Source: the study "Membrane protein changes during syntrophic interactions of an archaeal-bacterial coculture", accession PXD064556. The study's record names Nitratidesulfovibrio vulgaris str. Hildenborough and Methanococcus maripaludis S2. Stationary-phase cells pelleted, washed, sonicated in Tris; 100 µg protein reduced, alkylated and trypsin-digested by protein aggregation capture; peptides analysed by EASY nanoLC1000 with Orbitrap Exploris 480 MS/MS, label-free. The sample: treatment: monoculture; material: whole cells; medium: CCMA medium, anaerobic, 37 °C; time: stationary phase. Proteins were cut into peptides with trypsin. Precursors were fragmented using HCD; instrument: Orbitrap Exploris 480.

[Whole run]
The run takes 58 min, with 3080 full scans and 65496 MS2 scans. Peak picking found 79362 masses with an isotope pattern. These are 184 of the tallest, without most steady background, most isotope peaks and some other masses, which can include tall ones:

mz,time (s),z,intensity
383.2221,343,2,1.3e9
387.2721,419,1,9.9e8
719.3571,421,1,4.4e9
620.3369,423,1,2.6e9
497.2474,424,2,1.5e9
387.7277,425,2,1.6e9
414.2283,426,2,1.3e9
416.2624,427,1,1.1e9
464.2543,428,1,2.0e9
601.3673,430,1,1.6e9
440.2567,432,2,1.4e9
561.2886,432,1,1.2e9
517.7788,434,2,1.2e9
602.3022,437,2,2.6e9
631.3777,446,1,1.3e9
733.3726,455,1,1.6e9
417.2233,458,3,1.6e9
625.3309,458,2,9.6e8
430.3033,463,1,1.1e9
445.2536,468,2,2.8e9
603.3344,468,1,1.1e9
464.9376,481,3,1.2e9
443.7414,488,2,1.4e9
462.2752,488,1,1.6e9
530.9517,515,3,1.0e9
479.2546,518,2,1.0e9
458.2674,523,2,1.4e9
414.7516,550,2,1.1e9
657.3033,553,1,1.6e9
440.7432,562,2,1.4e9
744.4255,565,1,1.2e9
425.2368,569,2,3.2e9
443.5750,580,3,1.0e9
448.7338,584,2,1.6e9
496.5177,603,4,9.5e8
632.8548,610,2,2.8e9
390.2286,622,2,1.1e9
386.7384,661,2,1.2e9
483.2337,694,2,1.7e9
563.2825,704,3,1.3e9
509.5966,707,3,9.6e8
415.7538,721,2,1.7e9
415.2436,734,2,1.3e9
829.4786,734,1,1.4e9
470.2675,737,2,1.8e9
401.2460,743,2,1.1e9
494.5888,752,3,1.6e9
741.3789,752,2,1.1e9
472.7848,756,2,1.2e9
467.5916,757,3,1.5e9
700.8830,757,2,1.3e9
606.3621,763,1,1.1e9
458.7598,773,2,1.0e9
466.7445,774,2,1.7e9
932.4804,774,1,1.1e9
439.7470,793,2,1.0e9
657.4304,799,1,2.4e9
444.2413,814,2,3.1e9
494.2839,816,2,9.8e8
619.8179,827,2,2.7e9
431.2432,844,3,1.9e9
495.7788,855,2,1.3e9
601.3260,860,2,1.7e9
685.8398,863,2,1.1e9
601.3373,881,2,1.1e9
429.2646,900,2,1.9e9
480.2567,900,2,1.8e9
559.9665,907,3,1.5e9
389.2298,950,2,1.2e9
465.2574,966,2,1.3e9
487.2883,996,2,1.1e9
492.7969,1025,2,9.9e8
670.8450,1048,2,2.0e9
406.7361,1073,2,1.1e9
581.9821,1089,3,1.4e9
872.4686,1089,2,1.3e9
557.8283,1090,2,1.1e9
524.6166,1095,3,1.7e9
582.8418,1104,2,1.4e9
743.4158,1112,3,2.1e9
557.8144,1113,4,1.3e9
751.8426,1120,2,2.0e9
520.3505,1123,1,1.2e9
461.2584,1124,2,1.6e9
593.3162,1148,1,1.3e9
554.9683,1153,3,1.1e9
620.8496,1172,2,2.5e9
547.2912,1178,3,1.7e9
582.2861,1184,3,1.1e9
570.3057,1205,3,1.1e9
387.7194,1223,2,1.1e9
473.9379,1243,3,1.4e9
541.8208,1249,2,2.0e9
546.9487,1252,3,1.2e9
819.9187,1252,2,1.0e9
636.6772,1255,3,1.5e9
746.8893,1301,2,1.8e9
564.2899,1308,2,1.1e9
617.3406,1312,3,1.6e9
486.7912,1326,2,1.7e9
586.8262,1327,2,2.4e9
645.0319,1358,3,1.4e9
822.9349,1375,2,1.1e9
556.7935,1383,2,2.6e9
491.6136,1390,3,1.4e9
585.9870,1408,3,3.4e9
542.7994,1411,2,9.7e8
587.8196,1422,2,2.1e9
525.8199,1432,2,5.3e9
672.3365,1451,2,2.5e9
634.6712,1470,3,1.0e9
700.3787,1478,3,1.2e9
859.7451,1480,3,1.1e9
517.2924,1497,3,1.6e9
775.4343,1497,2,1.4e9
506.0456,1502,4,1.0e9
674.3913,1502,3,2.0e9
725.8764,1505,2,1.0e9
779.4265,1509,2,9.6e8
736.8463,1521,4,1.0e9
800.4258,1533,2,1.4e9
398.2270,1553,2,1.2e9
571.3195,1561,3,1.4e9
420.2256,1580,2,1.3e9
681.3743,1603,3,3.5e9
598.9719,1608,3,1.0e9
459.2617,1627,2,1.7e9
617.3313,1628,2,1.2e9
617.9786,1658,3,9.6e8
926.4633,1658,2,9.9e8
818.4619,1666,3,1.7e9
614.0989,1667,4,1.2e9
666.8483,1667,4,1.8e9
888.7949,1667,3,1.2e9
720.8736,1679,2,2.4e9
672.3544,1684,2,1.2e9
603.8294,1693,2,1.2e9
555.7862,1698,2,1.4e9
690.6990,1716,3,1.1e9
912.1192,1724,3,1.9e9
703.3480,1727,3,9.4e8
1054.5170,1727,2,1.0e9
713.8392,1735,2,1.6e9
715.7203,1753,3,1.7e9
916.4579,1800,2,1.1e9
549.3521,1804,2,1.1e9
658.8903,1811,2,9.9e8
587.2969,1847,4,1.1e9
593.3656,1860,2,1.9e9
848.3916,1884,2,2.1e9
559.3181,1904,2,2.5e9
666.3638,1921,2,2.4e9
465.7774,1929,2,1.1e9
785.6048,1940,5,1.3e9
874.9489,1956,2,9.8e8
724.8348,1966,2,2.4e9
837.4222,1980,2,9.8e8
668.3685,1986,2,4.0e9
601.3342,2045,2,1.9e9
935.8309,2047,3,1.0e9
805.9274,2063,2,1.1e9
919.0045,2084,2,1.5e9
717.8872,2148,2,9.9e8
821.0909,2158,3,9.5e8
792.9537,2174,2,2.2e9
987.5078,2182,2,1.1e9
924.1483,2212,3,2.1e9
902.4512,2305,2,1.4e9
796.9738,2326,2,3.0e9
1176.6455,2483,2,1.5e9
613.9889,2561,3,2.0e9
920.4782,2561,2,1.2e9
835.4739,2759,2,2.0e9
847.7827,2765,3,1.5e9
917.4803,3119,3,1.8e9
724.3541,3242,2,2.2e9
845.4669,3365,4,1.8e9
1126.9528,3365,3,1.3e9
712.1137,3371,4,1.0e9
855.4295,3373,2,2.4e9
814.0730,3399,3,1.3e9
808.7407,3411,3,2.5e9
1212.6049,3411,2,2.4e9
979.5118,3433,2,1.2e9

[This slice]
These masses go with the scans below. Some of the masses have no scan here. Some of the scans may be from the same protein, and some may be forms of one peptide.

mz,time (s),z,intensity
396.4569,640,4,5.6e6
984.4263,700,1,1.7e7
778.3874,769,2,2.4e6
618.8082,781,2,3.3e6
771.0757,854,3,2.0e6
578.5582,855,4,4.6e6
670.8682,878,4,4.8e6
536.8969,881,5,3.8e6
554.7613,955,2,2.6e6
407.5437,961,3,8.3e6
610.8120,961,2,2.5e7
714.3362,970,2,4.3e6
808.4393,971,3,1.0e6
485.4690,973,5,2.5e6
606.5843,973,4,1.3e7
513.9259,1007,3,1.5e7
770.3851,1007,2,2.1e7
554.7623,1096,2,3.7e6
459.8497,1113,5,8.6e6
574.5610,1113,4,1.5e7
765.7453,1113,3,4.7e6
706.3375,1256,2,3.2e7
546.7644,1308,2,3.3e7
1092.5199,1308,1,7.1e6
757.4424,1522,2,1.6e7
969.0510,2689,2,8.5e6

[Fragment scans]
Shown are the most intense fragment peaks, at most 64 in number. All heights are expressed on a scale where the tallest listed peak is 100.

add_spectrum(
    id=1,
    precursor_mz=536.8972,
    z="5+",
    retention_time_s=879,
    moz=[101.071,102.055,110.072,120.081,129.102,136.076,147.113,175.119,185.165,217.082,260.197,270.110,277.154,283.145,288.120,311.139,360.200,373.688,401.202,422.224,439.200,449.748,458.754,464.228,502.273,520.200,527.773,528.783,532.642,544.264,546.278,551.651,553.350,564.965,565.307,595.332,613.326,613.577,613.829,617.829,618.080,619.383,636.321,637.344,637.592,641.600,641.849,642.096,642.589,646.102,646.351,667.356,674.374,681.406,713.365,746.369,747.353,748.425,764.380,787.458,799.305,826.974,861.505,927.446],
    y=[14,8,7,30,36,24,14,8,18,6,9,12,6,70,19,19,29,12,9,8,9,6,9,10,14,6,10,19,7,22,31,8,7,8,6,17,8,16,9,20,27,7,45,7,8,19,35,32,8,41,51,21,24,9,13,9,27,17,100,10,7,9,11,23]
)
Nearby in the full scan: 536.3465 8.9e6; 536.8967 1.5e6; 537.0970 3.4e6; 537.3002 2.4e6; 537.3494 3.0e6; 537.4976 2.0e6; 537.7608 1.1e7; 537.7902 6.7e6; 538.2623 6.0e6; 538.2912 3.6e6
Best candidate: VLRPSQSEMGHVDKAALLESKKEK
Confidence: 90%
Peaks accounted for:
147.11  y1
619.38  y5
748.43  y6
861.51  y7
532.64  y14+++
826.97  y15++
551.65  y15+++
595.33  y16+++
667.36  y18+++
553.35  b5
681.41  b6
129.10  y1-H2O
185.17  a2
101.07  immonium Q
102.06  immonium E
110.07  immonium H
Another precursor seems to contribute: ASELKWGQR (2+), giving y1 175.12, b3 288.12, y3 360.20, b4 401.20, y4 546.28, y5 674.37, y6 787.46

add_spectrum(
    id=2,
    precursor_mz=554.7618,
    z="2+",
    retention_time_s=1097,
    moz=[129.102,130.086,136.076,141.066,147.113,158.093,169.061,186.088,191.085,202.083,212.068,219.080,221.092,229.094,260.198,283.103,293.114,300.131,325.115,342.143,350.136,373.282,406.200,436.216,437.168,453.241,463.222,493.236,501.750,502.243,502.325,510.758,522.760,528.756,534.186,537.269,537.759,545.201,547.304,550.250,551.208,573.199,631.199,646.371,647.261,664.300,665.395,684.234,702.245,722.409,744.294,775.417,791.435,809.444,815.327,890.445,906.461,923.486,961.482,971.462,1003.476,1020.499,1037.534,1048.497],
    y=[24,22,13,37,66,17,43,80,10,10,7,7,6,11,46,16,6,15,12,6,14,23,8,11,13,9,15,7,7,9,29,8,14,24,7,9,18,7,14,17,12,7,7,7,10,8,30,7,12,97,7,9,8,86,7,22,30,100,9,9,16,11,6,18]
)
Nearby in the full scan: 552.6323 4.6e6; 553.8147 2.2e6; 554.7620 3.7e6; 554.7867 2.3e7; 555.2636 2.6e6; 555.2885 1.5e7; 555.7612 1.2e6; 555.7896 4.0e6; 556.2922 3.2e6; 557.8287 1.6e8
Best candidate: M(ox)ADEVQIMR
Confidence: 90%
Peaks accounted for:
547.30  y4
646.37  y5
775.42  y6
890.45  y7
961.48  y8
219.08  b2
158.09  y1-NH3
191.09  a2
522.76  prec-CH4SO++
Another precursor seems to contribute: ANNSGYEIIK (2+), giving y1 147.11, b2 186.09, y2 260.20, b3 300.13, y3 373.28, y4 502.33, y6 722.41, y7 809.44, y8 923.49, y9 1037.53

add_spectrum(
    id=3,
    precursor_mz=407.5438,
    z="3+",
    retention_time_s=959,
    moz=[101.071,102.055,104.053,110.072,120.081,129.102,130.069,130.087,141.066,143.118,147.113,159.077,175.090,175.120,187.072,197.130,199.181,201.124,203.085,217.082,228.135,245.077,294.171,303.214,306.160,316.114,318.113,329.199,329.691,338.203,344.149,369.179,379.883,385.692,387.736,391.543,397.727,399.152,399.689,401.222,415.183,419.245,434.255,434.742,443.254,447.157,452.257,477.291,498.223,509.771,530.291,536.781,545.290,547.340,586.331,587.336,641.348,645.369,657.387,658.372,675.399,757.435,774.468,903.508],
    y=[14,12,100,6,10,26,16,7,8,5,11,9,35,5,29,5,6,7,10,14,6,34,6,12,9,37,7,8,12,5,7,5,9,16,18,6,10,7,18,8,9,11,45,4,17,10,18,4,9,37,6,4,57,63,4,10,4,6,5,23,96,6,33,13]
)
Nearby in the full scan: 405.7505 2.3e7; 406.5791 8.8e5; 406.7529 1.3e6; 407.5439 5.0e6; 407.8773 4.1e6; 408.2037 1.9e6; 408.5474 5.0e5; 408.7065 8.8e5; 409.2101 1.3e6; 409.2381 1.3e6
Best candidate: MADEVQIMRK
Confidence: 99%
Peaks accounted for:
147.11  y1
303.21  y2
434.26  y3
547.34  y4
675.40  y5
338.20  y5++
774.47  y6
387.74  y6++
903.51  y7
452.26  y7++
509.77  y8++
545.29  y9++
203.09  b2
318.11  b3
447.16  b4
129.10  y1-H2O
130.09  y1-NH3
658.37  y5-NH3
329.69  y5-NH3++
757.44  y6-NH3
443.25  y7-H2O++
536.78  y9-NH3++
175.09  a2
159.08  internal-AD-CO
187.07  internal-AD
217.08  internal-DE-CO
228.14  internal-VQ
245.08  internal-DE
316.11  internal-ADE
344.15  internal-DEV
415.18  internal-ADEV
101.07  immonium Q
102.06  immonium E
104.05  immonium M

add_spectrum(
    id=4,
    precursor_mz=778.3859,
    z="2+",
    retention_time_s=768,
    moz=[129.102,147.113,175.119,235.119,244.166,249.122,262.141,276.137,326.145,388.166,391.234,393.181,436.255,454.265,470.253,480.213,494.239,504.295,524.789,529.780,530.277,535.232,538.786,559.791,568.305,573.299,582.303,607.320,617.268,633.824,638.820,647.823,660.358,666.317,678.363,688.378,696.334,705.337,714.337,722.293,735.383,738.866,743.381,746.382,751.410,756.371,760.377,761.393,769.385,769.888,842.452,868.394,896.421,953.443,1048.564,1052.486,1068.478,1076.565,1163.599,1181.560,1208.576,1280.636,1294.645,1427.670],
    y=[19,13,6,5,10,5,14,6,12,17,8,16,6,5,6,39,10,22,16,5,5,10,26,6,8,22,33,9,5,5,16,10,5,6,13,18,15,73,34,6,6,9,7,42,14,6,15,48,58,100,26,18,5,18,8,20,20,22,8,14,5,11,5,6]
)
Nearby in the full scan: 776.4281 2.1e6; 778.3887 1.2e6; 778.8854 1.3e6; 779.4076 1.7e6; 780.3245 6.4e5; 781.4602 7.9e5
Best candidate: KM(ox)VIDGSNTSGFQR
Confidence: 99%
Peaks accounted for:
175.12  y1
896.42  y8
953.44  y9
1068.48  y10
1181.56  y11
1280.64  y12
1427.67  y13
714.34  y13++
276.14  b2
705.34  y13-H2O++
746.38  prec-CH4SO++
769.39  prec-H2O++
393.18  internal-TSGF
769.89  prec-H2O++ 13C

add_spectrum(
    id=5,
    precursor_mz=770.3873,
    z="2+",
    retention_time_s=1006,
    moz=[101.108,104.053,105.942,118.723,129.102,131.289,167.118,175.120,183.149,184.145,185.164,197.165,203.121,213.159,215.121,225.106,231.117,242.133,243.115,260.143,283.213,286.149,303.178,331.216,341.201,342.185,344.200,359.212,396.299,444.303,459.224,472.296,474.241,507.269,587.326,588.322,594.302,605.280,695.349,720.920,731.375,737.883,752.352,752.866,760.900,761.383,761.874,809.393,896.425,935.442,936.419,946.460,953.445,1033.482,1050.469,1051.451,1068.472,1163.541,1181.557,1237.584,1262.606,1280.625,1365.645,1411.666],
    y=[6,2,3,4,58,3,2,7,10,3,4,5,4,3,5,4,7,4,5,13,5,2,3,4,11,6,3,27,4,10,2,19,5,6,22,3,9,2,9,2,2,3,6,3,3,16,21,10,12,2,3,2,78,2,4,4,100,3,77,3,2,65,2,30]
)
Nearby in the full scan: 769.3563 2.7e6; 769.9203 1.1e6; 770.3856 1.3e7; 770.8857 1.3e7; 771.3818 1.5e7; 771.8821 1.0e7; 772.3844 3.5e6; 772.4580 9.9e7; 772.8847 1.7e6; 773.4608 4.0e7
Relative to scan 4, this peptide measures about 16.00 Da lighter. Recurring here: that scan's y1, y8, y9, y10, y11 and y12. Moved by the same mass: that scan's b2 to 260.14, y13 to 1411.67.
Best candidate: KMVIDGSNTSGFQR
Confidence: 99%
Peaks accounted for:
175.12  y1
303.18  y2
507.27  y4
594.30  y5
695.35  y6
809.39  y7
896.43  y8
953.45  y9
1068.47  y10
1181.56  y11
1280.63  y12
1411.67  y13
260.14  b2
359.21  b3
472.30  b4
587.33  b5
731.38  b7
946.46  b9
1237.58  b12
1365.65  b13
286.15  y2-NH3
935.44  y9-H2O
936.42  y9-NH3
1050.47  y10-H2O
1051.45  y10-NH3
1163.54  y11-H2O
1262.61  y12-H2O
242.13  b2-H2O
243.12  b2-NH3
341.20  b3-H2O
342.19  b3-NH3
101.11  a1
331.22  a3
444.30  a4
761.38  prec-H2O++
761.87  prec-NH3++
185.16  internal-VI-CO
203.12  internal-MV-CO
213.16  internal-VI
231.12  internal-MV
344.20  internal-MVI
104.05  immonium M

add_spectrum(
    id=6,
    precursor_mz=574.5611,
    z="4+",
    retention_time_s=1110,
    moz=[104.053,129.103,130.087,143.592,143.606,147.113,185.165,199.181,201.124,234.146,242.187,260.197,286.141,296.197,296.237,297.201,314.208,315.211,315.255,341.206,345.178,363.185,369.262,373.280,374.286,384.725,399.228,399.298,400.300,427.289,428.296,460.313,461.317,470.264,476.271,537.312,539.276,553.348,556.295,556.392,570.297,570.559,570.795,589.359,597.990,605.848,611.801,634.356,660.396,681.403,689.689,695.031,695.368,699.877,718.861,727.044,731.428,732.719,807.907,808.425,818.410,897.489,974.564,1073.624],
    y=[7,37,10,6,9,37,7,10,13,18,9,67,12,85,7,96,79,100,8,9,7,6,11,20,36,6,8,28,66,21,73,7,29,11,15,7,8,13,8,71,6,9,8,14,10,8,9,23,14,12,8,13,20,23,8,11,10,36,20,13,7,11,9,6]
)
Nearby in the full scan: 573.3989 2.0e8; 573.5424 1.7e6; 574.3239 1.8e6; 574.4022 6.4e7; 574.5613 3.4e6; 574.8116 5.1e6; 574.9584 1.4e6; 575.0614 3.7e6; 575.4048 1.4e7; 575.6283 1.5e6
Compared with scan 1, the neutral mass is about 385.23 Da lighter. Shared peaks include scan 1's b5, b6 and y1. Moved by the same mass, divided by the ion's charge: scan 1's y5 to 234.15 (y2 here), y6 to 363.19 (y3 here), y7 to 476.27 (y4 here), y15++ to 634.36 (y12++ here).
Best candidate: VLRPSQSEMGHVDKAALLESK
Confidence: 99%
Peaks accounted for:
147.11  y1
234.15  y2
363.19  y3
476.27  y4
589.36  y5
660.40  y6
731.43  y7
974.56  y9
1073.62  y10
537.31  y10++
605.85  y11++
634.36  y12++
699.88  y13++
807.91  y15++
695.03  y19+++
732.72  y20+++
369.26  b3
553.35  b5
681.40  b6
341.21  b6++
384.73  b7++
897.49  b8
611.80  b11++
718.86  b13++
818.41  b15++
129.10  y1-H2O
130.09  y1-NH3
345.18  y3-H2O
185.17  a2
570.30  prec-NH3++++
104.05  immonium M
695.37  y19+++ 13C

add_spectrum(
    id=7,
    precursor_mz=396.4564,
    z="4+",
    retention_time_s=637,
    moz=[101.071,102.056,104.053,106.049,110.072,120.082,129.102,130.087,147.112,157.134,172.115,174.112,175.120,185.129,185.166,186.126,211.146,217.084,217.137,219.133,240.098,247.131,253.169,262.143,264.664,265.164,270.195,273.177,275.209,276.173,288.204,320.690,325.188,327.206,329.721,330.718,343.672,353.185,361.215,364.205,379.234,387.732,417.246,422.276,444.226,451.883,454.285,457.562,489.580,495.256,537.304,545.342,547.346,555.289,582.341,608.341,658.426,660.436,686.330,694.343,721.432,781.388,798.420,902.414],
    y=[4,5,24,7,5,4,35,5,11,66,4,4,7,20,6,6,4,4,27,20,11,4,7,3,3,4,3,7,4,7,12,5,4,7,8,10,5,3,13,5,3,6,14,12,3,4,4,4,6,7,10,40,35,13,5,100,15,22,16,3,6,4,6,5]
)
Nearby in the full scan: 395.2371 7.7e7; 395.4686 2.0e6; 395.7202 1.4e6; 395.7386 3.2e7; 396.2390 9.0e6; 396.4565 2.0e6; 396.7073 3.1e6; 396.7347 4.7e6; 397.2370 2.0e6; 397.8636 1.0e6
Compared with scan 6, the neutral mass is about 712.42 Da lighter. Recurring here: scan 6's y1. Shifted by that mass, divided by the ion's charge: scan 6's y9 to 262.14 (y2 here), y13++ to 343.67 (y6++ here), y19+++ to 457.56 (y12+++ here), y20+++ to 495.26 (y13+++ here).
Best candidate: VLRPSQSEMGHVDK
Confidence: 99%
Peaks accounted for:
147.11  y1
262.14  y2
361.22  y3
555.29  y5
686.33  y6
343.67  y6++
902.41  y8
457.56  y12+++
495.26  y13+++
129.10  y1-H2O
130.09  y1-NH3
185.17  a2
101.07  immonium Q
102.06  immonium E
104.05  immonium M
110.07  immonium H

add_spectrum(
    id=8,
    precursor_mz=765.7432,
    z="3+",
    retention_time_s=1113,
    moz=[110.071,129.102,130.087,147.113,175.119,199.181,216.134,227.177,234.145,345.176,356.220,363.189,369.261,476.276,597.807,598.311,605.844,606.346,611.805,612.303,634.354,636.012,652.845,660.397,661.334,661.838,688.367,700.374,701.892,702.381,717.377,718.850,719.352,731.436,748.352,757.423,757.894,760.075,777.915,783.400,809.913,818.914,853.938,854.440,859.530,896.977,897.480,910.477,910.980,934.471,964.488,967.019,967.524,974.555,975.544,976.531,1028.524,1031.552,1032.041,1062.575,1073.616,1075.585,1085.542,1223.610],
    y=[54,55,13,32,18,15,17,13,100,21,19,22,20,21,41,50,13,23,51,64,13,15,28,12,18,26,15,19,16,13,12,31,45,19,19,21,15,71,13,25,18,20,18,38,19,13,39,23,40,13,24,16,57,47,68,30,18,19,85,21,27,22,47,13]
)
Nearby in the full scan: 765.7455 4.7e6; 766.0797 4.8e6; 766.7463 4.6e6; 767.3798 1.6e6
The same neutral mass as scan 6, at another charge and at about the same time. The peaks in common include scan 6's y3, y4, y6, y7, y9, y10, y11++ and y12++.
Best candidate: VLRPSQSEMGHVDKAALLESK
Confidence: 99%
Peaks accounted for:
147.11  y1
234.15  y2
363.19  y3
476.28  y4
660.40  y6
731.44  y7
859.53  y8
974.56  y9
1073.62  y10
605.84  y11++
634.35  y12++
369.26  b3
897.48  b8
1028.52  b9
1085.54  b10
611.81  b11++
661.33  b12++
718.85  b13++
853.94  b16++
910.48  b17++
967.02  b18++
1031.55  b19++
129.10  y1-H2O
130.09  y1-NH3
216.13  y2-H2O
345.18  y3-H2O
809.91  b15-NH3++
760.08  prec-NH3+++
199.18  internal-LL-CO
227.18  internal-LL
356.22  internal-LLE
110.07  immonium H
612.30  b11++ 13C
661.84  b12++ 13C
719.35  b13++ 13C
910.98  b17++ 13C

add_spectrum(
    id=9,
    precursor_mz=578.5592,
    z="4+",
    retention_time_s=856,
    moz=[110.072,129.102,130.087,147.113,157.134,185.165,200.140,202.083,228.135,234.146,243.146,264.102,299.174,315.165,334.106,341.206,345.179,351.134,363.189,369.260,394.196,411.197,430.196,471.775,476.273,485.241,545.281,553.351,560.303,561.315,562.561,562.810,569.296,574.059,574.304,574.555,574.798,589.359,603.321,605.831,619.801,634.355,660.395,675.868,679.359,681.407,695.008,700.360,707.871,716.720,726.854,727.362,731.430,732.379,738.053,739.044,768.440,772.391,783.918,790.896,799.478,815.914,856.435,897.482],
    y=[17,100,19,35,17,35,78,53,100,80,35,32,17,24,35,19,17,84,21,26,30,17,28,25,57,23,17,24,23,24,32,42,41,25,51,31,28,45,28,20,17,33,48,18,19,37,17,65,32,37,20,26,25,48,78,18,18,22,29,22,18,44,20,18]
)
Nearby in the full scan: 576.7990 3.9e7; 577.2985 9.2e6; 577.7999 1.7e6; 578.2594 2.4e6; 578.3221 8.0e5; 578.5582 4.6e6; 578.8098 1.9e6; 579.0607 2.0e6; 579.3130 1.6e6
Relative to scan 6, the neutral mass is about 15.99 Da heavier. Recurring here: scan 6's y1, y2, y3, y4, y5, y6, y7 and y12++. Shifted by that mass, divided by the ion's charge: that scan's b11++ to 619.80, b13++ to 726.85, y13++ to 707.87, y15++ to 815.91, y19+++ to 700.36.
Best candidate: VLRPSQSEM(ox)GHVDKAALLESK
Confidence: 99%
Peaks accounted for:
147.11  y1
234.15  y2
363.19  y3
476.27  y4
589.36  y5
660.40  y6
731.43  y7
634.36  y12++
707.87  y13++
772.39  y14++
815.91  y15++
700.36  y19+++
738.05  y20+++
369.26  b3
553.35  b5
681.41  b6
341.21  b6++
768.44  b7
897.48  b8
619.80  b11++
726.85  b13++
790.90  b14++
129.10  y1-H2O
130.09  y1-NH3
345.18  y3-H2O
185.17  a2
562.56  prec-CH4SO++++
574.06  prec-H2O++++
574.30  prec-NH3++++
200.14  internal-KA
315.17  internal-DKA
334.11  internal-EM(ox)G
110.07  immonium H
562.81  prec-CH4SO++++ 13C
574.56  prec-NH3++++ 13C
727.36  b13++ 13C

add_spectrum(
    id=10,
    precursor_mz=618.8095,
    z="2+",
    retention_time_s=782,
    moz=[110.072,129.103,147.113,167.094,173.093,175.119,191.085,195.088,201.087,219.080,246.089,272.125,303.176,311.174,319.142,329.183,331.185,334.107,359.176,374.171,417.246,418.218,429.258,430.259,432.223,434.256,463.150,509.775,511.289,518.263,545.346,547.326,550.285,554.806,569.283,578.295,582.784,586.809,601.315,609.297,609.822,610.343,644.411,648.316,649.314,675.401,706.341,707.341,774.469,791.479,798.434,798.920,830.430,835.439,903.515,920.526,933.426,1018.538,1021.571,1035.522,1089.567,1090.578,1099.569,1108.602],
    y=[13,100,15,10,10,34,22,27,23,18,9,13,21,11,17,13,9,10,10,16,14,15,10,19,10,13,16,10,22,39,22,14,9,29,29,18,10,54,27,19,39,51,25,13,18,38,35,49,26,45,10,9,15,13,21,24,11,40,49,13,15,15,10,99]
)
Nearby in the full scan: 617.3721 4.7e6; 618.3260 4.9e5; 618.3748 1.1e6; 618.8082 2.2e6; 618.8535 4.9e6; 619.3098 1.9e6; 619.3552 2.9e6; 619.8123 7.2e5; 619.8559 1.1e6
Relative to scan 3, this peptide measures about 15.99 Da heavier. Shared peaks include scan 3's y1, y3, y5, y6, y7 and y8++. Shifted by that mass: that scan's b2 to 219.08, b3 to 334.11, b4 to 463.15.
Best candidate: M(ox)ADEVQIMRK
Confidence: 98%
Peaks accounted for:
147.11  y1
434.26  y3
675.40  y5
774.47  y6
903.52  y7
1018.54  y8
509.78  y8++
1089.57  y9
219.08  b2
334.11  b3
463.15  b4
129.10  y1-H2O
191.09  a2
586.81  prec-CH4SO++
1090.58  y9 13C
Another precursor seems to contribute: KSTEFVKLER (2+), giving y1 175.12, y3 417.25, y4 545.35, y5 644.41, y6 791.48, y7 920.53, y8 1021.57, y9 1108.60

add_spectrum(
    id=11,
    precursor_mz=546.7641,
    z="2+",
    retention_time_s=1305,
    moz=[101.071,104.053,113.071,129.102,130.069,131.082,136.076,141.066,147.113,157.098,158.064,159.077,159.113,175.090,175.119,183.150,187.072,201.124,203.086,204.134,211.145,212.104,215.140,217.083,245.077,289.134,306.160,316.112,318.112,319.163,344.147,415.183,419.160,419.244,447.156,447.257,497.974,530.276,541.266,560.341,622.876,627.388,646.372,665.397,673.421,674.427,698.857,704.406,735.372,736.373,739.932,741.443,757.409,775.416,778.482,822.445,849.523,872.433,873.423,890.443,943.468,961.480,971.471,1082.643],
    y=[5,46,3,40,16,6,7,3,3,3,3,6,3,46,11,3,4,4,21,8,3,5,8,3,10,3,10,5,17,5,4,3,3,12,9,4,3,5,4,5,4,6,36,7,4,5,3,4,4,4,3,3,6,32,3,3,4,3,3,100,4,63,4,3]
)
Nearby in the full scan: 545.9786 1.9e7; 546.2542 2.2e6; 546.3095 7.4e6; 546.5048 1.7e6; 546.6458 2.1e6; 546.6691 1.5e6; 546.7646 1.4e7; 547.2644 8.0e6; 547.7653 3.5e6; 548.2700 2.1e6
Relative to scan 2, the neutral mass is about 16.00 Da lighter. The peaks in common include scan 2's y5, y6, y7 and y8. Moved by the same mass: that scan's b2 to 203.09.
Best candidate: MADEVQIMR
Confidence: 99%
Peaks accounted for:
175.12  y1
306.16  y2
419.24  y3
646.37  y5
775.42  y6
890.44  y7
961.48  y8
203.09  b2
318.11  b3
447.16  b4
289.13  y2-NH3
530.28  y4-NH3
757.41  y6-H2O
872.43  y7-H2O
873.42  y7-NH3
943.47  y8-H2O
175.09  a2
419.16  a4
159.08  internal-AD-CO
187.07  internal-AD
217.08  internal-DE-CO
245.08  internal-DE
316.11  internal-ADE
344.15  internal-DEV
415.18  internal-ADEV
101.07  immonium Q
104.05  immonium M

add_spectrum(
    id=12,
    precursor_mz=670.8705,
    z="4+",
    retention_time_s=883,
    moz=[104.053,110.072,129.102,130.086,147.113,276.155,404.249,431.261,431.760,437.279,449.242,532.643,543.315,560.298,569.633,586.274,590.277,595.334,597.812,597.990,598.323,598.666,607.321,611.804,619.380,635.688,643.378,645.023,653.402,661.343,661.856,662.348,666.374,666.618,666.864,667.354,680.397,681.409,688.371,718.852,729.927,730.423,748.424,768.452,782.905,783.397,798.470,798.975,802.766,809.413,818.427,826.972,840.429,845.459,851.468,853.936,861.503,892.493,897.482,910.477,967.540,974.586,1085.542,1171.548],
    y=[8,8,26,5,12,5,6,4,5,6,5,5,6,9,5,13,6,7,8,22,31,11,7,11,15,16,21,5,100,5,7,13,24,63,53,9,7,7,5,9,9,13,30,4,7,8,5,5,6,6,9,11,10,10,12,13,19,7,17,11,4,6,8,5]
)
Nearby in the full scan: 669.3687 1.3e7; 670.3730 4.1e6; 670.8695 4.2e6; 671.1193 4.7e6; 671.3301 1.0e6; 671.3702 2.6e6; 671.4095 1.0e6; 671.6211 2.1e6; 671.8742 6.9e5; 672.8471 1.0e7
Same neutral mass as scan 1, in a different charge state and at about the same time. Shared peaks include scan 1's y1, y5, y6, y7, y14+++, y15++, y16+++ and y18+++.
Best candidate: VLRPSQSEMGHVDKAALLESKKEK
Confidence: 99%
Peaks accounted for:
147.11  y1
276.16  y2
404.25  y3
619.38  y5
748.42  y6
861.50  y7
431.26  y7++
974.59  y8
680.40  y12++
729.93  y13++
798.47  y14++
532.64  y14+++
826.97  y15++
892.49  y16++
595.33  y16+++
667.35  y18+++
681.41  b6
897.48  b8
449.24  b8++
1085.54  b10
611.80  b11++
661.34  b12++
718.85  b13++
782.91  b14++
818.43  b15++
853.94  b16++
569.63  b16+++
910.48  b17++
607.32  b17+++
645.02  b18+++
845.46  b23+++
129.10  y1-H2O
130.09  y1-NH3
730.42  y6-H2O
809.41  b15-H2O++
666.37  prec-H2O++++
666.62  prec-NH3++++
104.05  immonium M
110.07  immonium H
431.76  y7++ 13C
666.86  prec-NH3++++ 13C
798.98  y14++ 13C

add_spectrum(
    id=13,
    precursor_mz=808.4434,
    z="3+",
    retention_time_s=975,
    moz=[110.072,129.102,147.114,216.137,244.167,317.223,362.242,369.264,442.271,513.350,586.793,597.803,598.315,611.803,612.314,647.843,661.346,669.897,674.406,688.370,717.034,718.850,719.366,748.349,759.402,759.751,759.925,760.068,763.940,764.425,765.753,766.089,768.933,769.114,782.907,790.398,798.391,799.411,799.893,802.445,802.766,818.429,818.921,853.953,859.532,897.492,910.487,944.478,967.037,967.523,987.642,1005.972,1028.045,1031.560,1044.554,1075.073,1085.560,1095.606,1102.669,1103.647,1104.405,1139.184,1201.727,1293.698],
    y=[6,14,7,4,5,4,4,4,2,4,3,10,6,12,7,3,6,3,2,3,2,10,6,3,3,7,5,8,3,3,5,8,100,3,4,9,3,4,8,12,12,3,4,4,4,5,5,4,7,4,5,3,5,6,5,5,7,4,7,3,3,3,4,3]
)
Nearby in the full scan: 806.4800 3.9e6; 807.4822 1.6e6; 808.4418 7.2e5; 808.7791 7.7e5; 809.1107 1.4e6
Compared with scan 6, this peptide measures about 128.09 Da heavier. Shared peaks include scan 6's b3, b8, b11++, b13++ and y1. Moved by the same mass, divided by the ion's charge: that scan's y2 to 362.24 (y3 here), y7 to 859.53 (y8 here), y9 to 1102.67 (y10 here), y10 to 1201.73 (y11 here), y11++ to 669.90 (y12++ here).
Best candidate: VLRPSQSEMGHVDKAALLESKK
Confidence: 99%
Peaks accounted for:
147.11  y1
362.24  y3
859.53  y8
987.64  y9
1102.67  y10
1201.73  y11
669.90  y12++
763.94  y14++
1028.05  y19++
369.26  b3
897.49  b8
1085.56  b10
611.80  b11++
661.35  b12++
718.85  b13++
782.91  b14++
818.43  b15++
853.95  b16++
910.49  b17++
967.04  b18++
1031.56  b19++
1075.07  b20++
129.10  y1-H2O
802.45  prec-H2O+++
802.77  prec-NH3+++
110.07  immonium H

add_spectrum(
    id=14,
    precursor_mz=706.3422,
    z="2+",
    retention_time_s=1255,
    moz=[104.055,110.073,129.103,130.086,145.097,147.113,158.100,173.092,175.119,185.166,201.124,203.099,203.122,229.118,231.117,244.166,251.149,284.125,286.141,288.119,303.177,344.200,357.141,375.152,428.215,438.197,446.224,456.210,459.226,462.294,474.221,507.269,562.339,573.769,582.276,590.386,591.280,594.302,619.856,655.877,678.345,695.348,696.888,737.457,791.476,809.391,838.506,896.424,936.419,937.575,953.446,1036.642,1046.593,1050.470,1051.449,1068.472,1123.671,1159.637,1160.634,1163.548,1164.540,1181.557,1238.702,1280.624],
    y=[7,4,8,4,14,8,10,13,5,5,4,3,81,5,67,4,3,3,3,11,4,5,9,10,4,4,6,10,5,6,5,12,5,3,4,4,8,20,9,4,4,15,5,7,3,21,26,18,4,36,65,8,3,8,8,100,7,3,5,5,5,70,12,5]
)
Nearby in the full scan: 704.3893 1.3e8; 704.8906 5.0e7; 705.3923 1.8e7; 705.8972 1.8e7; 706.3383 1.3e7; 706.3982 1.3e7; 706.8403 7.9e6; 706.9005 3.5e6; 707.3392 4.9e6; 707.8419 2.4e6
Relative to scan 5, this peptide measures about 128.09 Da lighter. Recurring here: scan 5's y5, y6, y7, y8, y9, y10, y11 and y12. Shifted by that mass: scan 5's b3 to 231.12 (b2 here), b4 to 344.20 (b3 here), b5 to 459.23 (b4 here).
Best candidate: MVIDGSNTSGFQR
Confidence: 99%
Peaks accounted for:
175.12  y1
303.18  y2
507.27  y4
594.30  y5
695.35  y6
809.39  y7
896.42  y8
953.45  y9
1068.47  y10
1181.56  y11
591.28  y11++
1280.62  y12
231.12  b2
344.20  b3
459.23  b4
936.42  y9-NH3
1050.47  y10-H2O
1051.45  y10-NH3
1163.55  y11-H2O
1164.54  y11-NH3
582.28  y11-H2O++
203.12  a2
201.12  internal-ID-CO
229.12  internal-ID
286.14  internal-IDG
104.06  immonium M

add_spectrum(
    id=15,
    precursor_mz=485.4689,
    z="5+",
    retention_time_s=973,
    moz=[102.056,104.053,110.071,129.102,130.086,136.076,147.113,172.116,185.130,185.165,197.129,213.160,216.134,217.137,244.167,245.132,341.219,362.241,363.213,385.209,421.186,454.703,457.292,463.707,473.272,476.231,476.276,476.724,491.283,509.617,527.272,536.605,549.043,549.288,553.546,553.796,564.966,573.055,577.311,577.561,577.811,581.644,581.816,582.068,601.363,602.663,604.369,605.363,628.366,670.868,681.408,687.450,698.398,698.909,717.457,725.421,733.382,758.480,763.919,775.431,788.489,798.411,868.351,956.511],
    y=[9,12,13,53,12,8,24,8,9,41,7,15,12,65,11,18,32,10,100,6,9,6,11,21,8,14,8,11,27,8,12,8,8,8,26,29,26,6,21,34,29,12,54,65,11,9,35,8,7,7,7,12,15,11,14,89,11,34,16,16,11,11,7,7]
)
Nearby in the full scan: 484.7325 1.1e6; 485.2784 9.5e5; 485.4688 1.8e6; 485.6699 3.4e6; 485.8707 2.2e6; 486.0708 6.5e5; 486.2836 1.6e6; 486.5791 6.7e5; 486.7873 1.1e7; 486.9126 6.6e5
Compared with scan 6, this peptide measures about 128.09 Da heavier. Recurring here: that scan's b6 and y1. Shifted by that mass: scan 6's y2 to 362.24 (y3 here), y3 to 491.28 (y4 here), y4 to 604.37 (y5 here), y5 to 717.46 (y6 here), y6 to 788.49 (y7 here).
Best candidate: VLRPSQSEMGHVDKAALLESKK
Confidence: 99%
Peaks accounted for:
147.11  y1
362.24  y3
491.28  y4
604.37  y5
717.46  y6
788.49  y7
601.36  y11++
698.40  y13++
763.92  y14++
509.62  y14+++
581.64  y16+++
775.43  y21+++
213.16  b2
681.41  b6
129.10  y1-H2O
130.09  y1-NH3
473.27  y4-H2O
185.17  a2
102.06  immonium E
104.05  immonium M
110.07  immonium H

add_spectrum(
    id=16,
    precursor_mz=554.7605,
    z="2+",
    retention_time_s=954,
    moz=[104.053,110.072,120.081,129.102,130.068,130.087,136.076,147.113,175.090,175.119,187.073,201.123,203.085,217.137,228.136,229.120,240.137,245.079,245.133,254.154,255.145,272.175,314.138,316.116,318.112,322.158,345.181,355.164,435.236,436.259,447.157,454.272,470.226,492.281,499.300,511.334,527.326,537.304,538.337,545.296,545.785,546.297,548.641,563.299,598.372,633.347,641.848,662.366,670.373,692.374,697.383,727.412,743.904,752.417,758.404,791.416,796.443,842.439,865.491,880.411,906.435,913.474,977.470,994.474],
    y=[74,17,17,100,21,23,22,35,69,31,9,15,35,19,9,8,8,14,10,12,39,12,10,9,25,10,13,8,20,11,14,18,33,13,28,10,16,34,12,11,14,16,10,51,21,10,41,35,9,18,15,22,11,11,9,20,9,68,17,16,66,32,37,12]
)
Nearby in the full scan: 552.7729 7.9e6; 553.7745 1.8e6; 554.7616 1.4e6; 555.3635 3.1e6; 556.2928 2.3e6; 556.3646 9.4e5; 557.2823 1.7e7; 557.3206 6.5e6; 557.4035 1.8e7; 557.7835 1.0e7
Compared with scan 11, the neutral mass is about 15.99 Da heavier. Recurring here: that scan's b2, b3, b4 and y1. Moved by the same mass: scan 11's y2 to 322.16, y3 to 435.24, y5 to 662.37, y6 to 791.42, y7 to 906.44.
Best candidate: MADEVQIM(ox)R
Confidence: 99%
Peaks accounted for:
175.12  y1
322.16  y2
435.24  y3
563.30  y4
662.37  y5
791.42  y6
906.44  y7
977.47  y8
203.09  b2
318.11  b3
447.16  b4
499.30  y4-CH4SO
598.37  y5-CH4SO
727.41  y6-CH4SO
842.44  y7-CH4SO
913.47  y8-CH4SO
175.09  a2
316.12  internal-ADE
104.05  immonium M

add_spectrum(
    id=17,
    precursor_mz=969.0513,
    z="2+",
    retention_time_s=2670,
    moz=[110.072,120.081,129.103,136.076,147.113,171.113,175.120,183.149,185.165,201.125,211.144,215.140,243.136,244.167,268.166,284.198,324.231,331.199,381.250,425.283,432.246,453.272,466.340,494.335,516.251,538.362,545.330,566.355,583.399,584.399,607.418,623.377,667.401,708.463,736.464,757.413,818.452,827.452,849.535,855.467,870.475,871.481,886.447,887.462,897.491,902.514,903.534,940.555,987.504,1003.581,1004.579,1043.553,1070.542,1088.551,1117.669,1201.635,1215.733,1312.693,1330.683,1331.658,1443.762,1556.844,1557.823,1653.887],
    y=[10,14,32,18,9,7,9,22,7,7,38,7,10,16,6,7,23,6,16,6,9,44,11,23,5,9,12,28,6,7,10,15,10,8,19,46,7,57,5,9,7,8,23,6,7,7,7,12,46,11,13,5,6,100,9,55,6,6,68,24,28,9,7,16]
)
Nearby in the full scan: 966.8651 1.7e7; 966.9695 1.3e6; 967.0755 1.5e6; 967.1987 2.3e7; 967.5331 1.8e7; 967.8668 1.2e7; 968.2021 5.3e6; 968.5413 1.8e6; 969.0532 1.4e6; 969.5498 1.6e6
Best candidate: LGIPLLEITTEPDITSPK
Confidence: 99%
Peaks accounted for:
147.11  y1
244.17  y2
331.20  y3
432.25  y4
545.33  y5
757.41  y7
886.45  y8
987.50  y9
1088.55  y10
1201.64  y11
1330.68  y12
1443.76  y13
1556.84  y14
1653.89  y15
827.45  y15++
171.11  b2
284.20  b3
381.25  b4
494.34  b5
607.42  b6
736.46  b7
129.10  y1-H2O
1070.54  y10-H2O
818.45  y15-H2O++
466.34  a5
708.46  a7
183.15  internal-IP-CO
211.14  internal-IP
215.14  internal-IT
243.14  internal-LE
268.17  internal-GIP
324.23  internal-IPL
453.27  internal-PLLE
566.36  internal-PLLEI
667.40  internal-PLLEIT

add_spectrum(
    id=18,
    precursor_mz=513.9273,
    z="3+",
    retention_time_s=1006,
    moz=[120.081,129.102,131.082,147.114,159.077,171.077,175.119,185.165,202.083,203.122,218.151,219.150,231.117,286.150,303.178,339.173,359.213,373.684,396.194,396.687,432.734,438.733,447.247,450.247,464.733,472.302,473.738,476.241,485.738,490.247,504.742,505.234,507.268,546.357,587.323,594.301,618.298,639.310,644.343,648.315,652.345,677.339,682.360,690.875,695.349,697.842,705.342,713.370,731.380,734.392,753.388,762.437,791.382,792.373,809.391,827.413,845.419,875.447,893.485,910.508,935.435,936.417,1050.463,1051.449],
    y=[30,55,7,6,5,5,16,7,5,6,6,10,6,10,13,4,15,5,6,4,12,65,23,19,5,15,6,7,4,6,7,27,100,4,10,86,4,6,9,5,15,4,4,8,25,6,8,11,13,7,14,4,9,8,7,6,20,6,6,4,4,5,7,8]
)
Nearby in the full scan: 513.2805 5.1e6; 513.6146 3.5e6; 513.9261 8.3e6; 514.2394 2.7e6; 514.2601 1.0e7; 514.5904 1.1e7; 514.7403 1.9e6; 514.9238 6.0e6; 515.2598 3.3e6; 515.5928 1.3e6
The same neutral mass as scan 5, at another charge and at about the same time. Shared peaks include scan 5's b5, b7, y1, y2, y4, y5, y6 and y7.
Best candidate: KMVIDGSNTSGFQR
Confidence: 99%
Peaks accounted for:
175.12  y1
303.18  y2
450.25  y3
507.27  y4
594.30  y5
695.35  y6
809.39  y7
359.21  b3
587.32  b5
644.34  b6
731.38  b7
845.42  b8
473.74  b9++
286.15  y2-NH3
490.25  y4-NH3
677.34  y6-H2O
339.17  y6-H2O++
791.38  y7-H2O
396.19  y7-H2O++
396.69  y7-NH3++
935.44  y9-H2O
936.42  y9-NH3
1050.46  y10-H2O
1051.45  y10-NH3
713.37  b7-H2O
827.41  b8-H2O
464.73  b9-H2O++
202.08  internal-SN
203.12  internal-MV-CO
231.12  internal-MV
120.08  immonium F

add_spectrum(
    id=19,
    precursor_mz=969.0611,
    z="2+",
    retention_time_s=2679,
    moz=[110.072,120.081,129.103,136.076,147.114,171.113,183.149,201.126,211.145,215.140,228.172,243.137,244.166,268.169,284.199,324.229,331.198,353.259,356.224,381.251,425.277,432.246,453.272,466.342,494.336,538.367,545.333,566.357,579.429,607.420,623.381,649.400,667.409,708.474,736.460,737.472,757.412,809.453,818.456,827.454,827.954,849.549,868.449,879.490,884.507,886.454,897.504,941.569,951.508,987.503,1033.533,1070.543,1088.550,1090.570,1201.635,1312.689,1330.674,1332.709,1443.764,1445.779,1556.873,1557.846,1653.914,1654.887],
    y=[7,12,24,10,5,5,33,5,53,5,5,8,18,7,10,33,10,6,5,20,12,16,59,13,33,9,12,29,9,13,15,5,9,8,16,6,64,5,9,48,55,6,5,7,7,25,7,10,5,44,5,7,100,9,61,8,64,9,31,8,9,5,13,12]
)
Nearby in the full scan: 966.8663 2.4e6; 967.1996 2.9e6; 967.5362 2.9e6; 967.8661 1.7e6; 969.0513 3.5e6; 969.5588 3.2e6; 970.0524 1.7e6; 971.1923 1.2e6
Same precursor as scan 17 and at about the same time. Recurring here: scan 17's y8, y9, y10, y11, y12, y13, y15 and y15++.
Best candidate: LGIPLLEITTEPDITSPK
Confidence: 90%
Peaks accounted for:
147.11  y1
244.17  y2
331.20  y3
432.25  y4
545.33  y5
757.41  y7
886.45  y8
987.50  y9
1088.55  y10
1201.64  y11
1330.67  y12
1443.76  y13
1653.91  y15
827.45  y15++
171.11  b2
284.20  b3
381.25  b4
494.34  b5
607.42  b6
736.46  b7
849.55  b8
129.10  y1-H2O
868.45  y8-H2O
1070.54  y10-H2O
818.46  y15-H2O++
353.26  a4
466.34  a5
579.43  a6
183.15  internal-IP-CO
211.15  internal-IP
215.14  internal-IT
243.14  internal-LE
268.17  internal-GIP
324.23  internal-IPL
453.27  internal-PLLE
566.36  internal-PLLEI
667.41  internal-PLLEIT
827.95  y15++ 13C

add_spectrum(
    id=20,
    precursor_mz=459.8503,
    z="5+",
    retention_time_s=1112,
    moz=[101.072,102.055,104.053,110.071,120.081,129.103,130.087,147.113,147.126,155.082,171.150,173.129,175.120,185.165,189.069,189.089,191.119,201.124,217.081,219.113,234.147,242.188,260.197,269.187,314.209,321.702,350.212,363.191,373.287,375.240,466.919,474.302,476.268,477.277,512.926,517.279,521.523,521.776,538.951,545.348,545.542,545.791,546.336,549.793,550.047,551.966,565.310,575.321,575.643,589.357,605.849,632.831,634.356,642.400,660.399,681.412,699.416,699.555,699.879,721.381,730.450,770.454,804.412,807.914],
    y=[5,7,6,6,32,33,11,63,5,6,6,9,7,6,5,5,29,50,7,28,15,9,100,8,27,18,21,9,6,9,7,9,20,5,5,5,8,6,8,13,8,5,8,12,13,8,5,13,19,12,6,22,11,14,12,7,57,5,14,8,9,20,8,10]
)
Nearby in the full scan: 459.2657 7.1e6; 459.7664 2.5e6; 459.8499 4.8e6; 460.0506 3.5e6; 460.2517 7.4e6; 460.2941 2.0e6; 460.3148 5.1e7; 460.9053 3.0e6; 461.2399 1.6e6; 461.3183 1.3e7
Same neutral mass as scan 6, at another charge and at about the same time. The peaks in common include scan 6's y3, y4, y5, y6, y11++, y12++, y13++ and y15++.
Best candidate: VLRPSQSEMGHVDKAALLESK
Confidence: 99%
Peaks accounted for:
147.11  y1
234.15  y2
363.19  y3
476.27  y4
589.36  y5
660.40  y6
605.85  y11++
634.36  y12++
699.88  y13++
466.92  y13+++
807.91  y15++
538.95  y15+++
681.41  b6
129.10  y1-H2O
130.09  y1-NH3
321.70  y6-H2O++
185.17  a2
101.07  immonium Q
102.06  immonium E
104.05  immonium M
110.07  immonium H

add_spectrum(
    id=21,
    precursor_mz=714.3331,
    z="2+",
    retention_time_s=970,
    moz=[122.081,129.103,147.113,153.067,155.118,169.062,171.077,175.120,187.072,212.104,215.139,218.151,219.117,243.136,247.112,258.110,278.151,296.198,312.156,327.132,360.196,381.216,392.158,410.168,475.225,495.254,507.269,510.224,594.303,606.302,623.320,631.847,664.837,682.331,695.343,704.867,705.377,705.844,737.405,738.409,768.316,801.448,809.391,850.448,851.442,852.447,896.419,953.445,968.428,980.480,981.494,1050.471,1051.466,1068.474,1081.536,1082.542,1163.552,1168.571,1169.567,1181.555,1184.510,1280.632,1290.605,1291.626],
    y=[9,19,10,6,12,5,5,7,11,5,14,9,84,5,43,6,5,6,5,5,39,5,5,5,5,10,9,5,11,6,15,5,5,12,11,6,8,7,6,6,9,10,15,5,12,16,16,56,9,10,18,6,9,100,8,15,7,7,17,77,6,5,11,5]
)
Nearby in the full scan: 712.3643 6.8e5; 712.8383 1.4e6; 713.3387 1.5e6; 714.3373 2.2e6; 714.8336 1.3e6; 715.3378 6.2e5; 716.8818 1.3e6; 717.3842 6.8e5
Against scan 14, this peptide measures about 15.98 Da heavier. Shared peaks include scan 14's y5, y6, y7, y8, y9, y10, y11 and y12.
Best candidate: M(ox)VIDGSNTSGFQR
Confidence: 99%
Peaks accounted for:
175.12  y1
507.27  y4
594.30  y5
695.34  y6
809.39  y7
896.42  y8
953.45  y9
1068.47  y10
1181.56  y11
1280.63  y12
247.11  b2
360.20  b3
475.23  b4
1050.47  y10-H2O
1163.55  y11-H2O
296.20  b3-CH4SO
219.12  a2
682.33  prec-CH4SO++
Another precursor seems to contribute: EGASTENIQNYAK (2+), giving y1 147.11, b2 187.07, y2 218.15, b3 258.11, y3 381.22, y4 495.25, y5 623.32, y7 850.45

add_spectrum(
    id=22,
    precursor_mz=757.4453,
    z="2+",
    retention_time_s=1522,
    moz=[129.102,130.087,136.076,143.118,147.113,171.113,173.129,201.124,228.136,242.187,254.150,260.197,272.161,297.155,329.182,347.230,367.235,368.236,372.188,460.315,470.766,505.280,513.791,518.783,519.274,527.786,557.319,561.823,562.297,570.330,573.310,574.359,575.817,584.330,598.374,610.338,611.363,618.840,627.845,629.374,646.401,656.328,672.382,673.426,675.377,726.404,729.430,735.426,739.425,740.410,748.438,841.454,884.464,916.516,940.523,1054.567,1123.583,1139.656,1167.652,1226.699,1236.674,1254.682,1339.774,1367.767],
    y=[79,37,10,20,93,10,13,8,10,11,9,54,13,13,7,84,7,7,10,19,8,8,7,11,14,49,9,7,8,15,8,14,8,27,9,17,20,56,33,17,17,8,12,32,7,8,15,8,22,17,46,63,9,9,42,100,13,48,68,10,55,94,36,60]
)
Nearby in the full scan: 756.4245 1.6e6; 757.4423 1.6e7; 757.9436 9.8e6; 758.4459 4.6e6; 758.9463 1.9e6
Best candidate: GLGTIRQDVNISIK
Confidence: 99%
Peaks accounted for:
147.11  y1
260.20  y2
347.23  y3
460.32  y4
574.36  y5
673.43  y6
916.52  y8
672.38  y12++
171.11  b2
228.14  b3
329.18  b4
598.37  b6
841.45  b8
940.52  b9
470.77  b9++
1054.57  b10
527.79  b10++
1167.65  b11
584.33  b11++
1254.68  b12
627.85  b12++
1367.77  b13
129.10  y1-H2O
130.09  y1-NH3
242.19  y2-H2O
518.78  b10-H2O++
519.27  b10-NH3++
575.82  b11-NH3++
1236.67  b12-H2O
618.84  b12-H2O++
675.38  b13-H2O++
143.12  a2
1139.66  a11
1339.77  a13
748.44  prec-H2O++
173.13  internal-IS-CO
201.12  internal-IS
254.15  internal-LGT-H2O
272.16  internal-LGT

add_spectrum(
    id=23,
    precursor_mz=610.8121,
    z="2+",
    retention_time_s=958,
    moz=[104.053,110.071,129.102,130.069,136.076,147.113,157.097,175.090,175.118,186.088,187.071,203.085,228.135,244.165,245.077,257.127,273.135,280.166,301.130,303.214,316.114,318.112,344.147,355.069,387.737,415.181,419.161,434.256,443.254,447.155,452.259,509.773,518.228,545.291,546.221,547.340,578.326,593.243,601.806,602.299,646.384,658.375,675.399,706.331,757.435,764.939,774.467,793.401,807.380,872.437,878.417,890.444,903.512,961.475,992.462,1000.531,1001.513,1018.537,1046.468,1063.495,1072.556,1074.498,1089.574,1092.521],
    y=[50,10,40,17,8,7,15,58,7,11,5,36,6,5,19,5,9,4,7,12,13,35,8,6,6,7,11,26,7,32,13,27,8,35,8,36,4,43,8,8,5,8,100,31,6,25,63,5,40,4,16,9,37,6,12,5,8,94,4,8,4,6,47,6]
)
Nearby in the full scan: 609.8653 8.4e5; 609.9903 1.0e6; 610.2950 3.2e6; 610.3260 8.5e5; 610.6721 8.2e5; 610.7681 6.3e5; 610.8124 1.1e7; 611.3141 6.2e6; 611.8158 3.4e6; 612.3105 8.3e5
The same neutral mass as scan 3, at another charge and at about the same time. The peaks in common include scan 3's y4, y5, y6, y6++, y7, y7++, y8++ and y9++.
Best candidate: MADEVQIMRK
Confidence: 99%
Peaks accounted for:
147.11  y1
303.21  y2
434.26  y3
547.34  y4
675.40  y5
774.47  y6
387.74  y6++
903.51  y7
452.26  y7++
1018.54  y8
509.77  y8++
1089.57  y9
545.29  y9++
203.09  b2
318.11  b3
447.16  b4
546.22  b5
129.10  y1-H2O
658.38  y5-NH3
757.44  y6-NH3
443.25  y7-H2O++
1000.53  y8-H2O
1001.51  y8-NH3
1072.56  y9-NH3
175.09  a2
419.16  a4
518.23  a5
601.81  prec-H2O++
602.30  prec-NH3++
187.07  internal-AD
228.14  internal-VQ
245.08  internal-DE
316.11  internal-ADE
344.15  internal-DEV
415.18  internal-ADEV
104.05  immonium M

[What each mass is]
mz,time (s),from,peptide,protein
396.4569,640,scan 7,VLRPSQSEMGHVDK,gatE
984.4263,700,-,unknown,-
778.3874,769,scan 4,KM(ox)VIDGSNTSGFQR,gatE
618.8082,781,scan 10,M(ox)ADEVQIMRK,gatE
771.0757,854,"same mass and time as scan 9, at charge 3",VLRPSQSEM(ox)GHVDKAALLESK,gatE
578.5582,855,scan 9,VLRPSQSEM(ox)GHVDKAALLESK,gatE
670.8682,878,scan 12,VLRPSQSEMGHVDKAALLESKKEK,gatE
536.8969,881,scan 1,VLRPSQSEMGHVDKAALLESKKEK,gatE
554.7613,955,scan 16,MADEVQIM(ox)R,gatE
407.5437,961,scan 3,MADEVQIMRK,gatE
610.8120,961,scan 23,MADEVQIMRK,gatE
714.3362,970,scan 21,M(ox)VIDGSNTSGFQR,gatE
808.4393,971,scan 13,VLRPSQSEMGHVDKAALLESKK,gatE
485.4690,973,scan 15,VLRPSQSEMGHVDKAALLESKK,gatE
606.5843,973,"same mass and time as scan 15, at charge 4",VLRPSQSEMGHVDKAALLESKK,gatE
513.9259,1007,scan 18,KMVIDGSNTSGFQR,gatE
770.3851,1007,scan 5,KMVIDGSNTSGFQR,gatE
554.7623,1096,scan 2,M(ox)ADEVQIMR,gatE
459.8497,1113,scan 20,VLRPSQSEMGHVDKAALLESK,gatE
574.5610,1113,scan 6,VLRPSQSEMGHVDKAALLESK,gatE
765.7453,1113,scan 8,VLRPSQSEMGHVDKAALLESK,gatE
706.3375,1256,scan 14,MVIDGSNTSGFQR,gatE
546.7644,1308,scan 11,MADEVQIMR,gatE
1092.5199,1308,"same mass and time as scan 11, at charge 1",MADEVQIMR,gatE
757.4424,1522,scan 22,GLGTIRQDVNISIK,gatE
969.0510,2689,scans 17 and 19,LGIPLLEITTEPDITSPK,gatE

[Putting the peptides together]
- Scans 1, 2, 3, 4, 5, 6, 7, 8, 9, 10, 11, 12, 13, 14, 15, 16, 17, 18, 19, 20, 21, 22 and 23: 10 peptides of Glutamyl-tRNA(Gln) amidotransferase subunit E (gatE, Q6LXT2). These scans cover residues 46-69, 112-134, 180-197 and 219-232 of its 631 residues.